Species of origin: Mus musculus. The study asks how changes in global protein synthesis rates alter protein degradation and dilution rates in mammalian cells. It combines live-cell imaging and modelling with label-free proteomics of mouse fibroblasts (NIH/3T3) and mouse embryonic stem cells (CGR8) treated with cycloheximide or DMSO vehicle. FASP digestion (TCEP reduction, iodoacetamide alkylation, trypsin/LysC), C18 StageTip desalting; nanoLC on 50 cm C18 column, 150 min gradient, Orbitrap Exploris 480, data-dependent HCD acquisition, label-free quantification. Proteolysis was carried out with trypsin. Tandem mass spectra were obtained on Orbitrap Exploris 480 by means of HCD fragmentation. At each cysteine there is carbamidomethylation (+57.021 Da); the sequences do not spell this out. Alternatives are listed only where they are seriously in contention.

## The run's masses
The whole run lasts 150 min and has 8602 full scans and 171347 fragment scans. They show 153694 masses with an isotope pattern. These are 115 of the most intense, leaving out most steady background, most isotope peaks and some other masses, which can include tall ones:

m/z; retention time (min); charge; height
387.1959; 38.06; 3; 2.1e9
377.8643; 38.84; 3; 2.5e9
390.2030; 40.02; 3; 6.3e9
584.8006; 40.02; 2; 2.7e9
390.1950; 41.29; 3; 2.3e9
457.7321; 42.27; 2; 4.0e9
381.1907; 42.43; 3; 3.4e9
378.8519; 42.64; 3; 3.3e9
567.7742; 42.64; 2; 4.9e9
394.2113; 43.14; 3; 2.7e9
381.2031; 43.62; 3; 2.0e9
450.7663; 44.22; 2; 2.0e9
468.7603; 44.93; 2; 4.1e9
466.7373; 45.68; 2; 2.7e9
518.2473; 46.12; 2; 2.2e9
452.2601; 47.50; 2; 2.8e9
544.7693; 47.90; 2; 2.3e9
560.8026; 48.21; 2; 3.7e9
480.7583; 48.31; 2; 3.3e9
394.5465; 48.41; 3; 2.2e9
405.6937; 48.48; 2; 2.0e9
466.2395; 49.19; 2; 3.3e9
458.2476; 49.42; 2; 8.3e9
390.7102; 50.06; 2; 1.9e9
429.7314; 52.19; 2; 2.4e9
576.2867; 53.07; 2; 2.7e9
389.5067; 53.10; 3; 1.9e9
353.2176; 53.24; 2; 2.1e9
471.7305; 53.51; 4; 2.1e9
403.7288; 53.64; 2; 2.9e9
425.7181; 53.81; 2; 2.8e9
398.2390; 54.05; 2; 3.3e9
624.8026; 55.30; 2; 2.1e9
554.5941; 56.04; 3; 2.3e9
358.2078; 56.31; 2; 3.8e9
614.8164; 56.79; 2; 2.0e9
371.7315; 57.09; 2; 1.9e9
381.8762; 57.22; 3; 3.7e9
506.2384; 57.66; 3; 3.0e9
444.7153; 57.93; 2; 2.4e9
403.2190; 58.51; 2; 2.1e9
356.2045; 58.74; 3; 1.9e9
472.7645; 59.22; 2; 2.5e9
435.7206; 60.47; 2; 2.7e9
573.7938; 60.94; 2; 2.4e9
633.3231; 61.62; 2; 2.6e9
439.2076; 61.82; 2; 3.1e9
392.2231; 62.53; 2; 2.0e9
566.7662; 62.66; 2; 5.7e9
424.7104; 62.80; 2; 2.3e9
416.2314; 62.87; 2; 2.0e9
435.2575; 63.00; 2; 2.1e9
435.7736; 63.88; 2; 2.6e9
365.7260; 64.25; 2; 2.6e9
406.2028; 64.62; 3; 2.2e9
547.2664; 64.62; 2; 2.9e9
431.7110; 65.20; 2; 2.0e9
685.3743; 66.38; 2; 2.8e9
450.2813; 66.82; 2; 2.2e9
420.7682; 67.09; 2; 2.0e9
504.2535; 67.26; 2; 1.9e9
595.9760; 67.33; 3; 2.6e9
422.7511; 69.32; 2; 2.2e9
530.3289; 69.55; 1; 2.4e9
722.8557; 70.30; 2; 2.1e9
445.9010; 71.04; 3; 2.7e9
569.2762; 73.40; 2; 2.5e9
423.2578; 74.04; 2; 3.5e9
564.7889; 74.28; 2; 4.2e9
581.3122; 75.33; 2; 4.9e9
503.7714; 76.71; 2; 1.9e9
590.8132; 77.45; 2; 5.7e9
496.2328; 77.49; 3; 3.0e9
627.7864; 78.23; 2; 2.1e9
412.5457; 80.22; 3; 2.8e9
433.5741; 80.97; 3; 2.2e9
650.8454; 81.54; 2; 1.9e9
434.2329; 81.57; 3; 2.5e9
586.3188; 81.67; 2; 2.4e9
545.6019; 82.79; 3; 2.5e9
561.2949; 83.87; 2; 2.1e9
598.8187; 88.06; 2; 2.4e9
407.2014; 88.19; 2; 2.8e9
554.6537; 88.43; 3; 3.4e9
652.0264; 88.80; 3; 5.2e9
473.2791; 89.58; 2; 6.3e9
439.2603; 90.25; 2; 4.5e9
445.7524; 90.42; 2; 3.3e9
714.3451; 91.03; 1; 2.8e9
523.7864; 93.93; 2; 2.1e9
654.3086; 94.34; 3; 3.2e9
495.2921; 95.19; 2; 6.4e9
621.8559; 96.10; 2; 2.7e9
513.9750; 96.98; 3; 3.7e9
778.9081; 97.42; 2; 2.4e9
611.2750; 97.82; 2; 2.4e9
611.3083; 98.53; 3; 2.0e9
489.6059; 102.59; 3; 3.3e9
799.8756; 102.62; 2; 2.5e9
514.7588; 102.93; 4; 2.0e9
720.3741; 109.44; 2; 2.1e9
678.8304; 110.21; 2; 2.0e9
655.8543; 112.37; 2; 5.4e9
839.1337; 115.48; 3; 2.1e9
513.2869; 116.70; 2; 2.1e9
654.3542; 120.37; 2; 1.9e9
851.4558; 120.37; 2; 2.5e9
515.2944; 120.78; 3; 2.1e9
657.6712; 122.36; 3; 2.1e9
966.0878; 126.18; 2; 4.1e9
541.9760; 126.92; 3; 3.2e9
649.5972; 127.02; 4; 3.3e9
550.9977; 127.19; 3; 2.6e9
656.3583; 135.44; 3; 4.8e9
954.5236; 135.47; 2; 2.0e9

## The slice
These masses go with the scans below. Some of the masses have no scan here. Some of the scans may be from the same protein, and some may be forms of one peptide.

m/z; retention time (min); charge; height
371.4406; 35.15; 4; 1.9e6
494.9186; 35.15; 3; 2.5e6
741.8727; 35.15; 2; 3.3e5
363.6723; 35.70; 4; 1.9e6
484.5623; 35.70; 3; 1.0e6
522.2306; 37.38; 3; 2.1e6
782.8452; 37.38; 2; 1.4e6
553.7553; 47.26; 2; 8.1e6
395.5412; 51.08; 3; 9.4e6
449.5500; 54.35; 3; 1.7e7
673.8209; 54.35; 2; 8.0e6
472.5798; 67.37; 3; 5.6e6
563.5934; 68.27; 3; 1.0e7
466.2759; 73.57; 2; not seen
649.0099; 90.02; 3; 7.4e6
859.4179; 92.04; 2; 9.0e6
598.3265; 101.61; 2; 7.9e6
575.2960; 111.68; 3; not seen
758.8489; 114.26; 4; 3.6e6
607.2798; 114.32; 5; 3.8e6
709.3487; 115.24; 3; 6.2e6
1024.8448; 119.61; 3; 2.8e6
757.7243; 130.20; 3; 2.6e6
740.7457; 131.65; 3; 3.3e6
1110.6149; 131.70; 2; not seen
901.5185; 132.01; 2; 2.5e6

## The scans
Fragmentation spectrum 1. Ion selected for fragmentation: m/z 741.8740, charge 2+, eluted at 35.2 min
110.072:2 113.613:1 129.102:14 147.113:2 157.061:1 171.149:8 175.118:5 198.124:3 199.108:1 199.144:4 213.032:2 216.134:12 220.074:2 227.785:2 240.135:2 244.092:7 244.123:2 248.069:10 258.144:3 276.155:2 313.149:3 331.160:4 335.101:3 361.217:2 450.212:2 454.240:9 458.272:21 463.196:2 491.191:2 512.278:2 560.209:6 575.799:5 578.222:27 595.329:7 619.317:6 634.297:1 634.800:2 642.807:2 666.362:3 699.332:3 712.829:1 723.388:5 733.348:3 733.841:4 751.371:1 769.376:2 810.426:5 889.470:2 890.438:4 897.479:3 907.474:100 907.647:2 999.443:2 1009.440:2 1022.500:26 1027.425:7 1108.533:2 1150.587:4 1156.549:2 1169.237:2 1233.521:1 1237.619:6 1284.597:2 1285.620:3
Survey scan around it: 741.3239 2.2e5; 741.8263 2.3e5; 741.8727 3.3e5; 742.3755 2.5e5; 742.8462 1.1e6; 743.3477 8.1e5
Sequences that fit:
  VVEEEKQEHVEK (highly likely)
From: Microtubule-actin cross-linking factor 1, isoforms 1/2/3/4 (Macf1, Q9QXZ0)
Matched peaks:
129.102 y1-H2O
171.149 a2
199.144 b2
258.144 y2-H2O
897.479 y7
276.155 y2
642.807 y10++
512.278 y4
110.072 H immonium
1284.597 y10
147.113 y1
769.376 y6
634.800 y10-NH3++ iso1
1108.533 b9
751.371 y6-H2O
634.297 y10-NH3++
Further peaks fit a co-eluting peptide: SCSKDPSGAHPSVR, 2+, precursor 742.85. Ions: y1 175.118, b2 248.069, b3 335.101, y3 361.217, y4 458.272, b4 463.196, b5 578.222, y5 595.329, y7 723.388, y8 810.426, y9 907.474, y10 1022.500, b10 1027.425

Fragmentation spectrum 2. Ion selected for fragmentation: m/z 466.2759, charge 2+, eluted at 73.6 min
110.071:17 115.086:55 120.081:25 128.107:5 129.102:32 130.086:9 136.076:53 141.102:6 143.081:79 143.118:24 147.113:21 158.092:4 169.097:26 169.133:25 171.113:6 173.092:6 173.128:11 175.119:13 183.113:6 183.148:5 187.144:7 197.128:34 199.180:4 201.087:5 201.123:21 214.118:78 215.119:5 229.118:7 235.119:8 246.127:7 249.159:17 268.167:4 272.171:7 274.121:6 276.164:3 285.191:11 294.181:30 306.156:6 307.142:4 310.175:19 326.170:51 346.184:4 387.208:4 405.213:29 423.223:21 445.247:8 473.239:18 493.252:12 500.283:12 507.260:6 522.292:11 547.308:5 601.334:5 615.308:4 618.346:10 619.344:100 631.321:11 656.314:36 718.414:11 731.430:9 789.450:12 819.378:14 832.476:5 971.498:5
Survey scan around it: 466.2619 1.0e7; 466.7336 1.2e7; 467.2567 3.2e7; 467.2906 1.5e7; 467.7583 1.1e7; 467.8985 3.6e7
Sequences that fit:
  VTLASALEK (highly likely)
From: Microtubule-actin cross-linking factor 1, isoforms 1/2/3/4 (Macf1, Q9QXZ0)
Matched peaks:
129.102 y1-H2O
147.113 y1
201.123 b2
173.128 a2
618.346 y6
130.086 y1-NH3
731.430 y7
183.113 b2-H2O
547.308 y5
832.476 y8
Further peaks fit a co-eluting peptide: LYYFNGR, 2+, precursor 466.73. Ions: y1 175.119, y3 346.184, y4 493.252, y5 656.314, y6 819.378

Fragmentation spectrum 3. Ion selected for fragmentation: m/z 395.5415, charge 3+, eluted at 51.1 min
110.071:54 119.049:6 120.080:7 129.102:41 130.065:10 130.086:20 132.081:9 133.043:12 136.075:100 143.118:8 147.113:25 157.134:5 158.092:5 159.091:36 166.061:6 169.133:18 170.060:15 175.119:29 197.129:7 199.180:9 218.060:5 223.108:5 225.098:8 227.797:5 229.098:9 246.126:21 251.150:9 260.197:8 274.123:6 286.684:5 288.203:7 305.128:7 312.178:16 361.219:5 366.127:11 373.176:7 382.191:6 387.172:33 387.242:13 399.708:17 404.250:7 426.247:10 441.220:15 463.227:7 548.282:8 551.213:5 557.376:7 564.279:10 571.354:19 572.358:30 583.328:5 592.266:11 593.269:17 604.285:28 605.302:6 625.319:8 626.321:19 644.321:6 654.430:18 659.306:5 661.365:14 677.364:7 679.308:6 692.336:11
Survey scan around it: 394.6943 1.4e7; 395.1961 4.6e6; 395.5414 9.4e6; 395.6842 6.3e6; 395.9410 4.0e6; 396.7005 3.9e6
Sequences that fit:
  CIIHQESGLK (almost certain)
From: Microtubule-actin cross-linking factor 1, isoforms 1/2/3/4 (Macf1, Q9QXZ0)
Matched peaks:
110.071 H immonium
129.102 y1-H2O
147.113 y1
246.126 a2
130.086 y1-NH3
399.708 y7++
133.043 a1
260.197 y2
404.250 y4
644.321 y6-NH3
274.123 b2

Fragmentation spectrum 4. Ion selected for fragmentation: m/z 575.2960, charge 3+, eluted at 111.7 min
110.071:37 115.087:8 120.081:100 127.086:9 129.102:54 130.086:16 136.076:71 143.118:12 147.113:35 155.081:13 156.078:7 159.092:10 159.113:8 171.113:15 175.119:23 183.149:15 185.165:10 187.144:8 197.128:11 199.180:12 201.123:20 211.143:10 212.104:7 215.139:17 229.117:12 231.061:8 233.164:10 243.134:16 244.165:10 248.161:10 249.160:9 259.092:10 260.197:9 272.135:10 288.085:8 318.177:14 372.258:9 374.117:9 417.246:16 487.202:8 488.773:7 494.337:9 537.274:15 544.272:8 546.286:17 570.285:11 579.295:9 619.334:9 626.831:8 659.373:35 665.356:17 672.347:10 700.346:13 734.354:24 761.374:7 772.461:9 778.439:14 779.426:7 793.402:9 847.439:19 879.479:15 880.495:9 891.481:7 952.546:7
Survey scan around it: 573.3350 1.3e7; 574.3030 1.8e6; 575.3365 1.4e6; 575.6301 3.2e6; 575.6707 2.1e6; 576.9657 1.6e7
Sequences that fit:
  DKNSVFSVLDEEITK (highly likely)
From: Microtubule-actin cross-linking factor 1, isoforms 1/2/3/4 (Macf1, Q9QXZ0)
Matched peaks:
120.081 F immonium
129.102 y1-H2O
147.113 y1
734.354 y6
847.439 y7
130.086 y1-NH3
248.161 y2
374.117 internal DEE
619.334 y5
487.202 internal LDEE
544.272 b5
Further peaks fit a co-eluting peptide: LPLAVVGSNTIIEVNGK, 3+, precursor 575.34. Ions: b2 211.143, y3 318.177, y4 417.246, b5 494.337, y5 546.286, y6 659.373, y7 772.461, b10 952.546

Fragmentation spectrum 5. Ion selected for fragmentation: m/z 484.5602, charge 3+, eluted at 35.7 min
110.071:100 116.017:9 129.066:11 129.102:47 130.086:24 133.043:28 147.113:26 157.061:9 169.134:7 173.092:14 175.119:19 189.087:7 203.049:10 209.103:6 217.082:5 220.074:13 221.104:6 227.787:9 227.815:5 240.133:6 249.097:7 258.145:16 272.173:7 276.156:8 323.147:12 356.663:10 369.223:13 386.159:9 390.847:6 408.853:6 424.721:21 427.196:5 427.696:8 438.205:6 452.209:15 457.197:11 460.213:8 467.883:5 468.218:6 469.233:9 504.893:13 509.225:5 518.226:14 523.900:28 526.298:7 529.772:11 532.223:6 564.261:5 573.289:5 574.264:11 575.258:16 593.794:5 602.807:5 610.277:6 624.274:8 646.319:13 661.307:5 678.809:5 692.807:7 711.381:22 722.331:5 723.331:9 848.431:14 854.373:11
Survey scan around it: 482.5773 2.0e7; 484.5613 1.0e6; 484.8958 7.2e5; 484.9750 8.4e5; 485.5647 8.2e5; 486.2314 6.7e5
Sequences that fit:
  CSEQVHGQHLEK (almost certain)
From: MKIAA0297 protein (Tecpr2, Q6ZQE1)
Matched peaks:
110.071 H immonium
129.102 y1-H2O
133.043 a1
147.113 y1
130.086 y1-NH3
711.381 y6
424.721 y7++
258.145 y2-H2O
848.431 y7
646.319 y11++
220.074 a2
323.147 internal HGQ
529.772 y9-NH3++
276.156 y2
189.087 internal SE-CO
526.298 y4
532.223 b9++
602.807 y10++
593.794 y10-H2O++
217.082 internal SE

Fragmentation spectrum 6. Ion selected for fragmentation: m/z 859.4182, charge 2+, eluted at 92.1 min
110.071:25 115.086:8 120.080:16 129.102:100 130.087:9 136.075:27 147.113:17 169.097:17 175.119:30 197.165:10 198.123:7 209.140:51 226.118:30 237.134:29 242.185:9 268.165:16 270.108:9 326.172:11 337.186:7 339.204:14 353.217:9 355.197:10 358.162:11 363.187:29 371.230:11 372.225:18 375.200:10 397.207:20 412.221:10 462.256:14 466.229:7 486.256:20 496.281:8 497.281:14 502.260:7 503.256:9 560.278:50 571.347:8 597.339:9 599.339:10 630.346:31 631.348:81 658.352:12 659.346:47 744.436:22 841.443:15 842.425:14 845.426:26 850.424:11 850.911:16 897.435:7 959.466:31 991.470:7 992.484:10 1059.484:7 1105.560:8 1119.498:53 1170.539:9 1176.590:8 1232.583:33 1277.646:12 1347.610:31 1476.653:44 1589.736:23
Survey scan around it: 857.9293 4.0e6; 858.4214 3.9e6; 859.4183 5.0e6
Sequences that fit:
  KLEDLCNWVGQAER (almost certain)
From: Microtubule-actin cross-linking factor 1, isoforms 1/2/3/4 (Macf1, Q9QXZ0)
Matched peaks:
1119.498 y9
560.278 y5
659.346 y6
1476.653 y12
1232.583 y10
959.466 y8
1347.610 y11
175.119 y1
845.426 y7
1589.736 y13
486.256 b4
850.911 prec-NH3++
358.162 internal LED
371.230 b3
599.339 b5
375.200 y3
242.185 b2
353.217 b3-H2O
503.256 y4
571.347 a5
1059.484 b8

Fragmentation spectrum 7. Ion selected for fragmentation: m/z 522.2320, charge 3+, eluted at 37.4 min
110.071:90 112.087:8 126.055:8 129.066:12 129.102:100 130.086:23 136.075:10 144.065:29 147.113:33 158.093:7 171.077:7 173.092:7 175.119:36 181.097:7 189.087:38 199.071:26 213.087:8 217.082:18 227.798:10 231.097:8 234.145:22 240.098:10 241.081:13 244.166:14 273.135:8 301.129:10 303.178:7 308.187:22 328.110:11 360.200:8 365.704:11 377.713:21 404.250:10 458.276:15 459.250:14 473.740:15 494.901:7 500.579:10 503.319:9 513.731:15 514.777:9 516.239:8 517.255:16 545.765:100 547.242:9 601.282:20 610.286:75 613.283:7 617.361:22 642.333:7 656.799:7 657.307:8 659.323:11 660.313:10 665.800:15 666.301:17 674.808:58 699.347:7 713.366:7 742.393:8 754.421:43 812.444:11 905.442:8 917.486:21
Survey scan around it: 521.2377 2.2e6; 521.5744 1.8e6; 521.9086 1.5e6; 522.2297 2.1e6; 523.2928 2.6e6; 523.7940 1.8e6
Sequences that fit:
  DTEEGSSEDRVGQR (almost certain)
From: Microtubule-actin cross-linking factor 1, isoforms 1/2/3/4 (Macf1, Q9QXZ0)
Matched peaks:
545.765 y10++
610.286 y11++
674.808 y12++
189.087 a2
175.119 y1
199.071 b2-H2O
308.187 y5++
601.282 y11-H2O++
217.082 b2
666.301 y12-NH3++
517.255 y9++
473.740 y8++
665.800 y12-H2O++
365.704 y6++
328.110 b3-H2O
213.087 internal TE-H2O
360.200 y3
231.097 internal TE
112.087 R-NH3 immonium
158.093 y1-NH3
713.366 y6-NH3
303.178 y2

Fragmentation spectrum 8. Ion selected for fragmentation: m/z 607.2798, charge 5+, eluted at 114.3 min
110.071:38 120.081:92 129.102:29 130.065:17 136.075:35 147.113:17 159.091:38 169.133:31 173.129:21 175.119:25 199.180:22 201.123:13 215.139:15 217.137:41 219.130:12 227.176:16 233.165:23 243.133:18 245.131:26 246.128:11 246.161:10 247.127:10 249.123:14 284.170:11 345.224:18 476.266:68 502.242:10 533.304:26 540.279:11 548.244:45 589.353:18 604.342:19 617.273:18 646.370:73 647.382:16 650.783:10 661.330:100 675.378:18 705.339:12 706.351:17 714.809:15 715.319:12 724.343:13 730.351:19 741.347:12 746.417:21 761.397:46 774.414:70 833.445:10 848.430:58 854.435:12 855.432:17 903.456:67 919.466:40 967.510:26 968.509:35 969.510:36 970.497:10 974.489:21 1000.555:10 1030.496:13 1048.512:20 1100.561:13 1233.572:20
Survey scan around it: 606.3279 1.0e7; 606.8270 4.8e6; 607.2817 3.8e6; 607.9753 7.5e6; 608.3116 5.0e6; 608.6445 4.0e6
Sequences that fit:
  FLQDHKEFENWLQQSENELDSMHK (highly likely)
From: Microtubule-actin cross-linking factor 1, isoforms 1/2/3/4 (Macf1, Q9QXZ0)
Matched peaks:
120.081 F immonium
110.071 H immonium
159.091 W immonium
129.102 y1-H2O
233.165 a2
730.351 y6
617.273 y5
147.113 y1
714.809 y12-NH3++
284.170 y2
502.242 y4
650.783 y11-NH3++
Further peaks fit a co-eluting peptide: RFDEILEASDGIMVAR, 3+, precursor 607.97. Ions: y1 175.119, y3 345.224, y4 476.266, b4 548.244, y6 646.370, b5 661.330, y7 761.397, b6 774.414, y8 848.430, b7 903.456, y9 919.466, b8 974.489, y10 1048.512, b11 1233.572

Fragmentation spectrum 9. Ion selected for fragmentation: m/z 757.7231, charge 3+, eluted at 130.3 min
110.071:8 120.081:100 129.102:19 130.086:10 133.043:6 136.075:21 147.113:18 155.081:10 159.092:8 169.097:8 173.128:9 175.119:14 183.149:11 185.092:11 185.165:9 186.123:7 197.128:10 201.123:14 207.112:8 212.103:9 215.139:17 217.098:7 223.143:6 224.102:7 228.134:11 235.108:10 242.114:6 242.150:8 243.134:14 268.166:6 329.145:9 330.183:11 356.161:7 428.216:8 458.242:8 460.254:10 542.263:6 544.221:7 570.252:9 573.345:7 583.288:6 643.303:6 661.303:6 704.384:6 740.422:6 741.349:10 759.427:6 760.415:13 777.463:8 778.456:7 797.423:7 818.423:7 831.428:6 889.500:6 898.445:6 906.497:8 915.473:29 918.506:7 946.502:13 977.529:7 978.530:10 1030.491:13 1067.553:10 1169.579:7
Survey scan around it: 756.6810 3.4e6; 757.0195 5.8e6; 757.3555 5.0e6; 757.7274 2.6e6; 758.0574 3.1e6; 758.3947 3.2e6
Sequences that fit:
  ELMMGVLGPLSIDPNMLNAQK (highly likely)
From: a variant or close relative of Microtubule-actin cross-linking factor 1, isoforms 1/2/3/4 (Macf1, Q9QXZ0)
Matched peaks:
915.473 y8
129.102 y1-H2O
147.113 y1
215.139 a2
243.134 b2
1030.491 y9
460.254 y4
130.086 y1-NH3
458.242 y8++
797.423 y15-NH3++
818.423 y7
356.161 b3-H2O
544.221 b5-H2O
573.345 y5
704.384 y6
661.303 b6
643.303 b6-H2O
898.445 y8-NH3
268.166 internal LGP

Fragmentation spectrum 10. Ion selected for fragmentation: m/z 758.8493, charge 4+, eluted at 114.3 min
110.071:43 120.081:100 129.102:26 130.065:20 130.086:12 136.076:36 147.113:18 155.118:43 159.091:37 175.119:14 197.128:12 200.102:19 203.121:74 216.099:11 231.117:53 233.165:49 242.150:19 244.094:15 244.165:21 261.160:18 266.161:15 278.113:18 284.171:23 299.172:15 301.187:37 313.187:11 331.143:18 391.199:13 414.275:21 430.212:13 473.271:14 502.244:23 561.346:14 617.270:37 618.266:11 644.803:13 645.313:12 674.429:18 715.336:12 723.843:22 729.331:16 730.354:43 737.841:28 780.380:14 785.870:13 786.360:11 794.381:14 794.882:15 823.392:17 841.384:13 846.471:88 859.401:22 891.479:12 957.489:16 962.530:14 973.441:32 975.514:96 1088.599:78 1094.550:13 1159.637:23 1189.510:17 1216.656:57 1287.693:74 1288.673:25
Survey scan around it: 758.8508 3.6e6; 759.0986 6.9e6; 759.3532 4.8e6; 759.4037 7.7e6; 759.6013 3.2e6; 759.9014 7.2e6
The same neutral mass as scan 8, at another charge and at about the same time. Recurring here: that scan's y1, y2, y4, y5 and y6.
Sequences that fit:
  FLQDHKEFENWLQQSENELDSMHK (almost certain)
From: Microtubule-actin cross-linking factor 1, isoforms 1/2/3/4 (Macf1, Q9QXZ0)
Matched peaks:
120.081 F immonium
233.165 a2
110.071 H immonium
730.354 y6
617.270 y5
159.091 W immonium
973.441 y8
737.841 b11++
129.102 y1-H2O
284.171 y2
502.244 y4
859.401 y7
147.113 y1
261.160 b2
1189.510 y10
729.331 b11-NH3++
794.882 b12++ iso1
266.161 y2-H2O
794.381 b12++
785.870 b12-NH3++
841.384 y7-H2O
644.803 b10++
130.086 y1-NH3
Further peaks fit a co-eluting peptide: VMAGALEGDLFIGPK, 2+, precursor 759.40. Ions: b2 231.117, y2 244.165, y3 301.187, b5 430.212, y8 846.471, y9 975.514, y10 1088.599, y11 1159.637, y12 1216.656, y13 1287.693

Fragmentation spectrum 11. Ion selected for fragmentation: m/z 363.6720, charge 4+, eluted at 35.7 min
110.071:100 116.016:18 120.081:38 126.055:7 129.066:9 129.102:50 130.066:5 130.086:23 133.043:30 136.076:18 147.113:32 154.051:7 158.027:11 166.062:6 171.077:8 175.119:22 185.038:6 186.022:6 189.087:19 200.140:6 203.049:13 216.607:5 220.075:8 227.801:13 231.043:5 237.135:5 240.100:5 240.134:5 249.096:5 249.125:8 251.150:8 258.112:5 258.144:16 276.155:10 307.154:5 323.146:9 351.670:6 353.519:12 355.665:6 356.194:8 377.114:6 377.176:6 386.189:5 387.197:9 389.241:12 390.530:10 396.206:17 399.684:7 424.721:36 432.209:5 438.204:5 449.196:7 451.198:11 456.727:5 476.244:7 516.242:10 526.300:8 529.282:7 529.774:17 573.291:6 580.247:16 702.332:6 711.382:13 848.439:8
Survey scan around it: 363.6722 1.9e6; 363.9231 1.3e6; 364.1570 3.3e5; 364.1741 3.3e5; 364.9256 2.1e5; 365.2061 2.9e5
The same neutral mass as scan 5, at another charge and at about the same time. Shared peaks include scan 5's y1, y2, y4, y6, y7 and y7++.
Sequences that fit:
  CSEQVHGQHLEK (almost certain)
From: MKIAA0297 protein (Tecpr2, Q6ZQE1)
Matched peaks:
110.071 H immonium
129.102 y1-H2O
424.721 y7++
147.113 y1
133.043 a1
130.086 y1-NH3
529.774 y9-NH3++
258.144 y2-H2O
580.247 b10-NH3++
711.382 y6
389.241 y3
276.155 y2
323.146 internal HGQ
526.300 y4
356.194 y6++
848.439 y7
220.075 a2
251.150 internal HL
529.282 y9-H2O++
377.114 b3
237.135 internal VH
130.066 y2-NH3++

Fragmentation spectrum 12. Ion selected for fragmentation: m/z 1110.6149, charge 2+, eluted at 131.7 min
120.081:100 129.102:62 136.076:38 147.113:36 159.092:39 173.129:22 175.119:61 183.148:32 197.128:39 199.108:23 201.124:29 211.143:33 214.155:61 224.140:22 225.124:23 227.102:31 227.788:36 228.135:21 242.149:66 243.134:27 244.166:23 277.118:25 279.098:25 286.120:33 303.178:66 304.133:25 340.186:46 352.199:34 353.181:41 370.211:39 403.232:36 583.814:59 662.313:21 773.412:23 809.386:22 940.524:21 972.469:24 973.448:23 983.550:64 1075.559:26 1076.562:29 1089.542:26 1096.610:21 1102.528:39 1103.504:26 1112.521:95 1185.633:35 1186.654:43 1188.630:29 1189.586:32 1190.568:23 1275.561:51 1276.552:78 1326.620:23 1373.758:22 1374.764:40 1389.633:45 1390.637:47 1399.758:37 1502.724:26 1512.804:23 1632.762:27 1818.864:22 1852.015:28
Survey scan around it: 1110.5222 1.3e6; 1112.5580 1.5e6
Sequences that fit:
  QIQPLELNVAELQDLLGQAK (highly likely)
From: Microtubule-actin cross-linking factor 1, isoforms 1/2/3/4 (Macf1, Q9QXZ0)
Matched peaks:
242.149 b2
129.102 y1-H2O
214.155 a2
353.181 b3-NH3
370.211 b3
403.232 y4
147.113 y1
1185.633 y11
352.199 b3-H2O
201.124 y2-NH3
225.124 b2-NH3
224.140 b2-H2O
1096.610 y10-H2O

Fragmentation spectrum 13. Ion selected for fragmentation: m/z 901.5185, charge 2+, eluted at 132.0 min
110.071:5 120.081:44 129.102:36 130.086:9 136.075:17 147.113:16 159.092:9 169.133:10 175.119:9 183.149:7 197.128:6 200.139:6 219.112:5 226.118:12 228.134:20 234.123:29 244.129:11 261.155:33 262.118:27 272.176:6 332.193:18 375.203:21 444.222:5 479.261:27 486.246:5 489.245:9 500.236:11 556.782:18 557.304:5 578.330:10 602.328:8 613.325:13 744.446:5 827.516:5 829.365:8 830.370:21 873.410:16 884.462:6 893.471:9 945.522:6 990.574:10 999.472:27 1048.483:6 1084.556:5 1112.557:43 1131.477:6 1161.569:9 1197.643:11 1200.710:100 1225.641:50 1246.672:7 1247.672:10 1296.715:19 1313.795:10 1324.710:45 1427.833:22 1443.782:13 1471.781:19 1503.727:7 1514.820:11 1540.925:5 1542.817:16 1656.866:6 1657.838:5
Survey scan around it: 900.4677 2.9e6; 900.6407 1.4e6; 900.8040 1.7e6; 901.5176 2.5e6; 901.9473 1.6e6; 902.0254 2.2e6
Sequences that fit:
  NFINLPIYQQLLGLR (almost certain)
From: Microtubule-actin cross-linking factor 1, isoforms 1/2/3/4 (Macf1, Q9QXZ0)
Matched peaks:
1200.710 y10
120.081 F immonium
234.123 a2
262.118 b2
1427.833 y12
375.203 b3
136.075 Y immonium
990.574 y8
1313.795 y11
489.245 b4
175.119 y1
602.328 b5
827.516 y7
1540.925 y13

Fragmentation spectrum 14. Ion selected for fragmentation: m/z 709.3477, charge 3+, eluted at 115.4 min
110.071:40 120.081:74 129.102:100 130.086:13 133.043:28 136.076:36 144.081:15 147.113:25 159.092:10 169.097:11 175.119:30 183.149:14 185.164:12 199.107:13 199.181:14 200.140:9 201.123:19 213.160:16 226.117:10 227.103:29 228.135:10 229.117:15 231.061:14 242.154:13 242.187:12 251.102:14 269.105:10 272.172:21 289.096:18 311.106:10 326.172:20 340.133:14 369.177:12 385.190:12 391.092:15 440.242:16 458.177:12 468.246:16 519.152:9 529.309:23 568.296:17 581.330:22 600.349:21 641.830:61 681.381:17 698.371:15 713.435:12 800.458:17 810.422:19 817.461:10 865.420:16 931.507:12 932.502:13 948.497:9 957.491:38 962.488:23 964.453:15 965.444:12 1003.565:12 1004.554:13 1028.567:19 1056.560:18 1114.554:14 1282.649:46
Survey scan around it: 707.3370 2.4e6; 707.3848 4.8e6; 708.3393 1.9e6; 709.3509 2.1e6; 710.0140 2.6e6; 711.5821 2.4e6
Sequences that fit:
  DDCQVILPEVFEIQHQR (almost certain)
From: Microtubule-actin cross-linking factor 1, isoforms 1/2/3/4 (Macf1, Q9QXZ0)
Matched peaks:
120.081 F immonium
641.830 y10++
1282.649 y10
110.071 H immonium
957.491 y7
175.119 y1
133.043 C(cam) immonium
326.172 internal PEV
810.422 y6
1056.560 y8
681.381 y5
568.296 y4
440.242 y3
698.371 y11++
391.092 b3
231.061 b2
519.152 b4
948.497 y15++

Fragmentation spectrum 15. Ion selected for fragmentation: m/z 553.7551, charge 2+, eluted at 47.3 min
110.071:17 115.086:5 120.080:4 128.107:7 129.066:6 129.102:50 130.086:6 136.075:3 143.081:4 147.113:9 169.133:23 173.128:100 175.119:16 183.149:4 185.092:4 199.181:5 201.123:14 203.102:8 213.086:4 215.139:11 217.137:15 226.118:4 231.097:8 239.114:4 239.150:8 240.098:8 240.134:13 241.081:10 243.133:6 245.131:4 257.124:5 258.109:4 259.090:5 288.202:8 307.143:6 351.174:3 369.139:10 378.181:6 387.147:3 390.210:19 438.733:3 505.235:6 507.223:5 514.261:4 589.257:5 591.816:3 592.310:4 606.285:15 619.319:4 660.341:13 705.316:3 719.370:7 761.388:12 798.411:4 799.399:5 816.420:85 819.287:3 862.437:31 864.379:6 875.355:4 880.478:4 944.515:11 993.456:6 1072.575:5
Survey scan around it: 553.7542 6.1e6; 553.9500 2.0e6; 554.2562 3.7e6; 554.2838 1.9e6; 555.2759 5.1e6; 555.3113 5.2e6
Sequences that fit:
  IEEEVEACK (highly likely)
From: Microtubule-actin cross-linking factor 1, isoforms 1/2/3/4 (Macf1, Q9QXZ0)
Matched peaks:
129.102 y1-H2O
606.285 y5
215.139 a2
147.113 y1
864.379 y7
130.086 y1-NH3
243.133 b2
307.143 y2
378.181 y3
507.223 y4

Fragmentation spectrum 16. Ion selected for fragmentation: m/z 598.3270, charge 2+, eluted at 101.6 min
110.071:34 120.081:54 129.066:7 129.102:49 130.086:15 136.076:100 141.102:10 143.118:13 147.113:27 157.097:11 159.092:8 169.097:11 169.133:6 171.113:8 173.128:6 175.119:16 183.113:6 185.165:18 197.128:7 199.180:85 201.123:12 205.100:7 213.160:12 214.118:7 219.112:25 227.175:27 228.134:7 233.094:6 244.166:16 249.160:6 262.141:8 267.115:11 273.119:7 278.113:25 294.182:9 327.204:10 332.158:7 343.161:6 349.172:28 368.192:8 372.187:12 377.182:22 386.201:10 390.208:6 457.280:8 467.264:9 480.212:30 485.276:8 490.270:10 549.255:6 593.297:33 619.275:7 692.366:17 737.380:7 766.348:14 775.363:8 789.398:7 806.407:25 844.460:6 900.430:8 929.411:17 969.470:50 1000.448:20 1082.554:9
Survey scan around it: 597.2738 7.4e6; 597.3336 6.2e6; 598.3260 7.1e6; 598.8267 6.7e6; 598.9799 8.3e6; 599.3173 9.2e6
Sequences that fit:
  LLYNVLMSDK (highly likely)
From: Microtubule-actin cross-linking factor 1, isoforms 1/2/3/4 (Macf1, Q9QXZ0)
Matched peaks:
136.076 Y immonium
199.180 a2
969.470 y8
129.102 y1-H2O
593.297 y5
480.212 y4
349.172 y3
147.113 y1
227.175 b2
806.407 y7
278.113 internal YN
377.182 internal YNV
185.165 internal VL-CO
692.366 y6
130.086 y1-NH3
213.160 internal VL
327.204 internal NVL
1082.554 y9
262.141 y2
214.118 internal NV

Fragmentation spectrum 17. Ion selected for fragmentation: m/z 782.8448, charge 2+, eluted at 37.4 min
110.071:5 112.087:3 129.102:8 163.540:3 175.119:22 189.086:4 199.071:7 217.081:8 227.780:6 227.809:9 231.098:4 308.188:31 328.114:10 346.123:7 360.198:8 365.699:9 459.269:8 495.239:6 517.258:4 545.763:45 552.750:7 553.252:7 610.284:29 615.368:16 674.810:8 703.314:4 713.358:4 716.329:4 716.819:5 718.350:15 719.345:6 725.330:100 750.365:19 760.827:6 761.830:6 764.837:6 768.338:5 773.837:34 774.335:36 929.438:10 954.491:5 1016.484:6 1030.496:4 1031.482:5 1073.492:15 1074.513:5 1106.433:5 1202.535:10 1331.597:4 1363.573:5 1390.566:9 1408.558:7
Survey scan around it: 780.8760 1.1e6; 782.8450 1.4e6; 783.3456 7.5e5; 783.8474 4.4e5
Same neutral mass as scan 7, at another charge and at about the same time. Shared peaks include scan 7's b2, y1, y3, y9++, y10++, y11++ and y12++.
Sequences that fit:
  DTEEGSSEDRVGQR (almost certain)
From: Microtubule-actin cross-linking factor 1, isoforms 1/2/3/4 (Macf1, Q9QXZ0)
Matched peaks:
725.330 y13++
545.763 y10++
774.335 prec-NH3++
773.837 prec-H2O++
610.284 y11++
175.119 y1
615.368 y5
1073.492 y10-NH3
929.438 y8-NH3
1202.535 y11-NH3
328.114 b3-H2O
1390.566 b13
360.198 y3
217.081 b2
459.269 y4
674.810 y12++
346.123 b3
199.071 b2-H2O
1016.484 y9-NH3
716.819 y13-NH3++
1106.433 b10
716.329 y13-H2O++
517.258 y9++
231.098 internal TE
1331.597 y12-NH3
713.358 y6-NH3
189.086 a2
112.087 R-NH3 immonium

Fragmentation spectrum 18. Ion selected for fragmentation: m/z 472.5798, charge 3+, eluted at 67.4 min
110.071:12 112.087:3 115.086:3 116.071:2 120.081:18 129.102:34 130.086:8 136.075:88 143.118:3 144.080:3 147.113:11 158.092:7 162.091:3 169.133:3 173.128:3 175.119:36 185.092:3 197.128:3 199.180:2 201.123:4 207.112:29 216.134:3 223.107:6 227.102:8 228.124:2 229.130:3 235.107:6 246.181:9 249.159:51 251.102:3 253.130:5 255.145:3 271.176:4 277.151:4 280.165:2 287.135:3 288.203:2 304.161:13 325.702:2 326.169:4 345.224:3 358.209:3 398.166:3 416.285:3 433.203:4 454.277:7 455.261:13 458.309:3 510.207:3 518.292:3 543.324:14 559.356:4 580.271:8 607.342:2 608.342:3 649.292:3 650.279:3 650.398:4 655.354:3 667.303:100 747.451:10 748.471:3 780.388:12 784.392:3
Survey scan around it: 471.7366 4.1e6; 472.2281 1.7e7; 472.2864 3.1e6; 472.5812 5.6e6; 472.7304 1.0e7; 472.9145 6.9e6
Sequences that fit:
  SFQGLVEHTAAQK (highly likely)
From: Microtubule-actin cross-linking factor 1, isoforms 1/2/3/4 (Macf1, Q9QXZ0)
Matched peaks:
129.102 y1-H2O
207.112 a2
120.081 F immonium
110.071 H immonium
147.113 y1
130.086 y1-NH3
235.107 b2
784.392 y7
518.292 y5
655.354 y6
Further peaks fit a co-eluting peptide: YISFEER, 2+, precursor 472.23. Ions: y1 175.119, y2 304.161, y3 433.203, y4 580.271, y5 667.303, y6 780.388

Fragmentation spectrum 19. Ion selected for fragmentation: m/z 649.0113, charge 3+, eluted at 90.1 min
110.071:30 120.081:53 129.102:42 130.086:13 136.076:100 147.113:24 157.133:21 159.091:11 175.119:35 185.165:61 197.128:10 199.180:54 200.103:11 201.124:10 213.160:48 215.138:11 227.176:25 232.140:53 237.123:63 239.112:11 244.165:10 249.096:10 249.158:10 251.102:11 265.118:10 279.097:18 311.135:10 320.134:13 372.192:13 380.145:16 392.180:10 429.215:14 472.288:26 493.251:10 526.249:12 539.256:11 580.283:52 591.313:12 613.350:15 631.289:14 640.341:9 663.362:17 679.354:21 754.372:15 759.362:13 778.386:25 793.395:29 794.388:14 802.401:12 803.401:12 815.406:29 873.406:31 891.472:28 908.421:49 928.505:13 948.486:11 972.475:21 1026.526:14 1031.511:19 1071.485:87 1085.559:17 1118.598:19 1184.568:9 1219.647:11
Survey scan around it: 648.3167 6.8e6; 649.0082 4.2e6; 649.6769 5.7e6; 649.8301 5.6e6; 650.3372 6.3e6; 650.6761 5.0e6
Sequences that fit:
  VLEAQANTGGIIDMATGKR (highly likely)
From: Microtubule-actin cross-linking factor 1, isoforms 1/2/3/4 (Macf1, Q9QXZ0)
Matched peaks:
185.165 a2
213.160 b2
175.119 y1
891.472 y8
778.386 y7
1118.598 y11
663.362 y6
1219.647 y12

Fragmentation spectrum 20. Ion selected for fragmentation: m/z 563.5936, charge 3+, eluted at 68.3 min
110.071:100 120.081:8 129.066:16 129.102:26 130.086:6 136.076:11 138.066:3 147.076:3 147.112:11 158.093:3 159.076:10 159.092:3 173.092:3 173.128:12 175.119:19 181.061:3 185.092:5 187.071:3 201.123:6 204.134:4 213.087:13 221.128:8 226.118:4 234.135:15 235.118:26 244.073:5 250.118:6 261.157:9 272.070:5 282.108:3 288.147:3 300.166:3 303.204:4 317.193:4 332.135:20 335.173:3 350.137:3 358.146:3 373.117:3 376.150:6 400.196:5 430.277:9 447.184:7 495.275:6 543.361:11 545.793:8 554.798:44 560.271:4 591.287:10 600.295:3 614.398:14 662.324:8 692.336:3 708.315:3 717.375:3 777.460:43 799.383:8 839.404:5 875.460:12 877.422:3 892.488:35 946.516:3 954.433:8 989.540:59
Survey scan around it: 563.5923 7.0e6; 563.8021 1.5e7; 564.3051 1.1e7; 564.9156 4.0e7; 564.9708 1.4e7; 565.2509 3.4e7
Sequences that fit:
  ECTVETAVHASGWNK (highly likely)
From: Bcl-2-like protein 13 (Bcl2l13, P59017)
Matched peaks:
110.071 H immonium
129.102 y1-H2O
147.112 y1
591.287 y5
261.157 y2
799.383 y7
662.324 y6
130.086 y1-NH3
272.070 b2-H2O
400.196 y7++
600.295 y11++
159.092 W immonium
373.117 b3-H2O
Further peaks fit a co-eluting peptide: HPDYAILAAR, 2+, precursor 563.80. Ions: y1 175.119, b2 235.118, y3 317.193, y4 430.277, y5 543.361, y6 614.398, y7 777.460, y8 892.488, y9 989.540

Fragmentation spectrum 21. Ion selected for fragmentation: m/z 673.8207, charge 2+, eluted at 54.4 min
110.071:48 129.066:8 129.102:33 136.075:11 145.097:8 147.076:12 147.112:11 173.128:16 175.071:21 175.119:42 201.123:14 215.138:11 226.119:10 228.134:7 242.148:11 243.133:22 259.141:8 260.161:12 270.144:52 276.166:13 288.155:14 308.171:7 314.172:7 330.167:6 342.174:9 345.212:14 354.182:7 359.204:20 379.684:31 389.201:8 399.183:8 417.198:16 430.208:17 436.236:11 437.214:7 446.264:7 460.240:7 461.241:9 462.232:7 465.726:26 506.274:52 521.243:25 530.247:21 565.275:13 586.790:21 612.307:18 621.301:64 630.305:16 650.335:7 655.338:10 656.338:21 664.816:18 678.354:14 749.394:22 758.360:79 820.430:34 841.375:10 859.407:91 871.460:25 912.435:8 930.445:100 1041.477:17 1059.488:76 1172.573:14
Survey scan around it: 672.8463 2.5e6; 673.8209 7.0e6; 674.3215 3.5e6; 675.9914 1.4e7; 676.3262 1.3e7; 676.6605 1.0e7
Sequences that fit:
  SSLEATHDMVTR (almost certain)
From: Microtubule-actin cross-linking factor 1, isoforms 1/2/3/4 (Macf1, Q9QXZ0)
Matched peaks:
930.445 y8
859.407 y7
758.360 y6
1059.488 y9
621.301 y5
506.274 y4
270.144 b3-H2O
110.071 H immonium
175.119 y1
379.684 y6++
465.726 y8++
521.243 y9-H2O++
243.133 internal LE
586.790 y10++
530.247 y9++
175.071 b2
664.816 prec-H2O++
430.208 y7++
1041.477 y9-H2O
417.198 b4
173.128 internal SL-CO
630.305 y11++
288.155 b3
1172.573 y10
201.123 internal SL
276.166 y2
260.161 a3
147.076 a2
215.138 internal LE-CO
841.375 b8
399.183 b4-H2O
912.435 y8-H2O
389.201 a4
259.141 y2-NH3
314.172 internal LEA
330.167 internal SLE

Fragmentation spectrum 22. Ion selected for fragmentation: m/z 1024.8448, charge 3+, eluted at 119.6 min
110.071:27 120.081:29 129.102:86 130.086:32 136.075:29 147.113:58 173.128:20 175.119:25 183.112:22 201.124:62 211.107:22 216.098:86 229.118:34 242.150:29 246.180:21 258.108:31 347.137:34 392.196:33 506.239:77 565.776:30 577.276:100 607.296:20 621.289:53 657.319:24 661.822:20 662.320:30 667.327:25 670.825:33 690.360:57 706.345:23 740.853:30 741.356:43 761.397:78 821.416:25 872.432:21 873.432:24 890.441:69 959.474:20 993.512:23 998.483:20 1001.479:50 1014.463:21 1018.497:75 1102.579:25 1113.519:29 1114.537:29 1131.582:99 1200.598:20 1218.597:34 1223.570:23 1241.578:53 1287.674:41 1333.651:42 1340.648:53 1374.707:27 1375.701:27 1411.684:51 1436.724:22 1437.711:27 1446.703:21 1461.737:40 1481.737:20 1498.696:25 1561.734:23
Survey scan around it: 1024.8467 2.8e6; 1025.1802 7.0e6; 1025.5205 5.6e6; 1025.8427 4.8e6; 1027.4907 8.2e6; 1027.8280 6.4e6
Sequences that fit:
  EVEQNLERDQVASLSSGVIQEALANNMK (almost certain)
From: Microtubule-actin cross-linking factor 1, isoforms 1/2/3/4 (Macf1, Q9QXZ0)
Matched peaks:
577.276 y5
1131.582 y10
129.102 y1-H2O
761.397 y7
506.239 y4
1018.497 y9
890.441 y8
201.124 a2
147.113 y1
690.360 y6
621.289 b10++
1241.578 b10
1340.648 b11
1411.684 b12
1001.479 y9-NH3
741.356 b13-H2O++ iso1
1287.674 y12
1461.737 y14
229.118 b2
392.196 y3
670.825 b11++
130.086 y1-NH3
258.108 internal EQ
662.320 b11-H2O++ iso1
740.853 b13-H2O++
242.150 internal IQ
1113.519 b9
1375.701 y13 iso1
1374.707 y13
706.345 b12++
1223.570 b10-H2O
211.107 b2-H2O
872.432 y8-H2O
998.483 b8
661.822 b11-H2O++

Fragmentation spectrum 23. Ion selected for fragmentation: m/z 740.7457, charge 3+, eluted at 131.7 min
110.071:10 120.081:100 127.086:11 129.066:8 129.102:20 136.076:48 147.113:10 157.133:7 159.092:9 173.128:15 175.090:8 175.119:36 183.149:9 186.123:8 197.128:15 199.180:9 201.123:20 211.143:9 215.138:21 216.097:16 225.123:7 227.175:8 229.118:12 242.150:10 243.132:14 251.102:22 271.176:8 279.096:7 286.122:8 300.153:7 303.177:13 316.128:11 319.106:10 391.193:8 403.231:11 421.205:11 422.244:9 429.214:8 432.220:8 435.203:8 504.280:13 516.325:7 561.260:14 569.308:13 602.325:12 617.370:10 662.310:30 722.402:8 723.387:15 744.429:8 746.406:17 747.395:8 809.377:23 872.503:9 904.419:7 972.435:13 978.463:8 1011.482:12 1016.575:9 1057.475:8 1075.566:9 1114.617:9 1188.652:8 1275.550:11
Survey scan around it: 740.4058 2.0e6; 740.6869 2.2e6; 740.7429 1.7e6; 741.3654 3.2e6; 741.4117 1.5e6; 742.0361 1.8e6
The same neutral mass as scan 12, at another charge and at about the same time. Recurring here: that scan's b2, y1 and y4.
Sequences that fit:
  QIQPLELNVAELQDLLGQAK (highly likely)
From: Microtubule-actin cross-linking factor 1, isoforms 1/2/3/4 (Macf1, Q9QXZ0)
Matched peaks:
129.102 y1-H2O
201.123 y2-NH3
403.231 y4
147.113 y1
242.150 b2
1114.617 y10
744.429 y7
225.123 b2-NH3
Further peaks fit a co-eluting peptide: AMTVWELISSEYFTEEQR, 3+, precursor 740.35. Ions: y1 175.119, y2 303.177, y3 432.220, y4 561.260, y5 662.310, y6 809.377, y10 1275.550

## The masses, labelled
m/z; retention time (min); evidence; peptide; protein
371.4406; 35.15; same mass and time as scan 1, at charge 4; VVEEEKQEHVEK; Macf1
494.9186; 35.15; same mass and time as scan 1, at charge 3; VVEEEKQEHVEK; Macf1
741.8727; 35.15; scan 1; VVEEEKQEHVEK; Macf1
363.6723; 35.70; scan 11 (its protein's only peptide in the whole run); CSEQVHGQHLEK; Tecpr2 (rests on one peptide)
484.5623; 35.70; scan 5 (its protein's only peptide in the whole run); CSEQVHGQHLEK; Tecpr2 (rests on one peptide)
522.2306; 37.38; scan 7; DTEEGSSEDRVGQR; Macf1
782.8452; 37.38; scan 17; DTEEGSSEDRVGQR; Macf1
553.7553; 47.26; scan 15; IEEEVEACK; Macf1
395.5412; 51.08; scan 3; CIIHQESGLK; Macf1
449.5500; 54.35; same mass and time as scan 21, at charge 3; SSLEATHDMVTR; Macf1
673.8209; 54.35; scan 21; SSLEATHDMVTR; Macf1
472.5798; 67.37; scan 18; SFQGLVEHTAAQK; Macf1
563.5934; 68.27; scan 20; ECTVETAVHASGWNK; Bcl2l13
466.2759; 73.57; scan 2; VTLASALEK; Macf1
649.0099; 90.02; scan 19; VLEAQANTGGIIDMATGKR; Macf1
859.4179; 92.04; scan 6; KLEDLCNWVGQAER; Macf1
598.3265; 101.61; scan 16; LLYNVLMSDK; Macf1
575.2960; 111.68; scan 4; DKNSVFSVLDEEITK; Macf1
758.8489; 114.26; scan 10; FLQDHKEFENWLQQSENELDSMHK; Macf1
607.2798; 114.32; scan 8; FLQDHKEFENWLQQSENELDSMHK; Macf1
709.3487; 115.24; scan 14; DDCQVILPEVFEIQHQR; Macf1
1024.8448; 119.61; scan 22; EVEQNLERDQVASLSSGVIQEALANNMK; Macf1
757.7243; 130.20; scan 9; ELMMGVLGPLSIDPNMLNAQK; a variant or close relative of Macf1
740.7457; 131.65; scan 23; QIQPLELNVAELQDLLGQAK; Macf1
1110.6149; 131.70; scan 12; QIQPLELNVAELQDLLGQAK; Macf1
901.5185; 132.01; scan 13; NFINLPIYQQLLGLR; Macf1

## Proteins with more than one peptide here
- Scans 1, 2, 3, 4, 6, 7, 8, 9, 10, 12, 13, 14, 15, 16, 17, 18, 19, 21, 22 and 23: 17 peptides of Microtubule-actin cross-linking factor 1, isoforms 1/2/3/4 (Macf1, Q9QXZ0) or of its close relatives.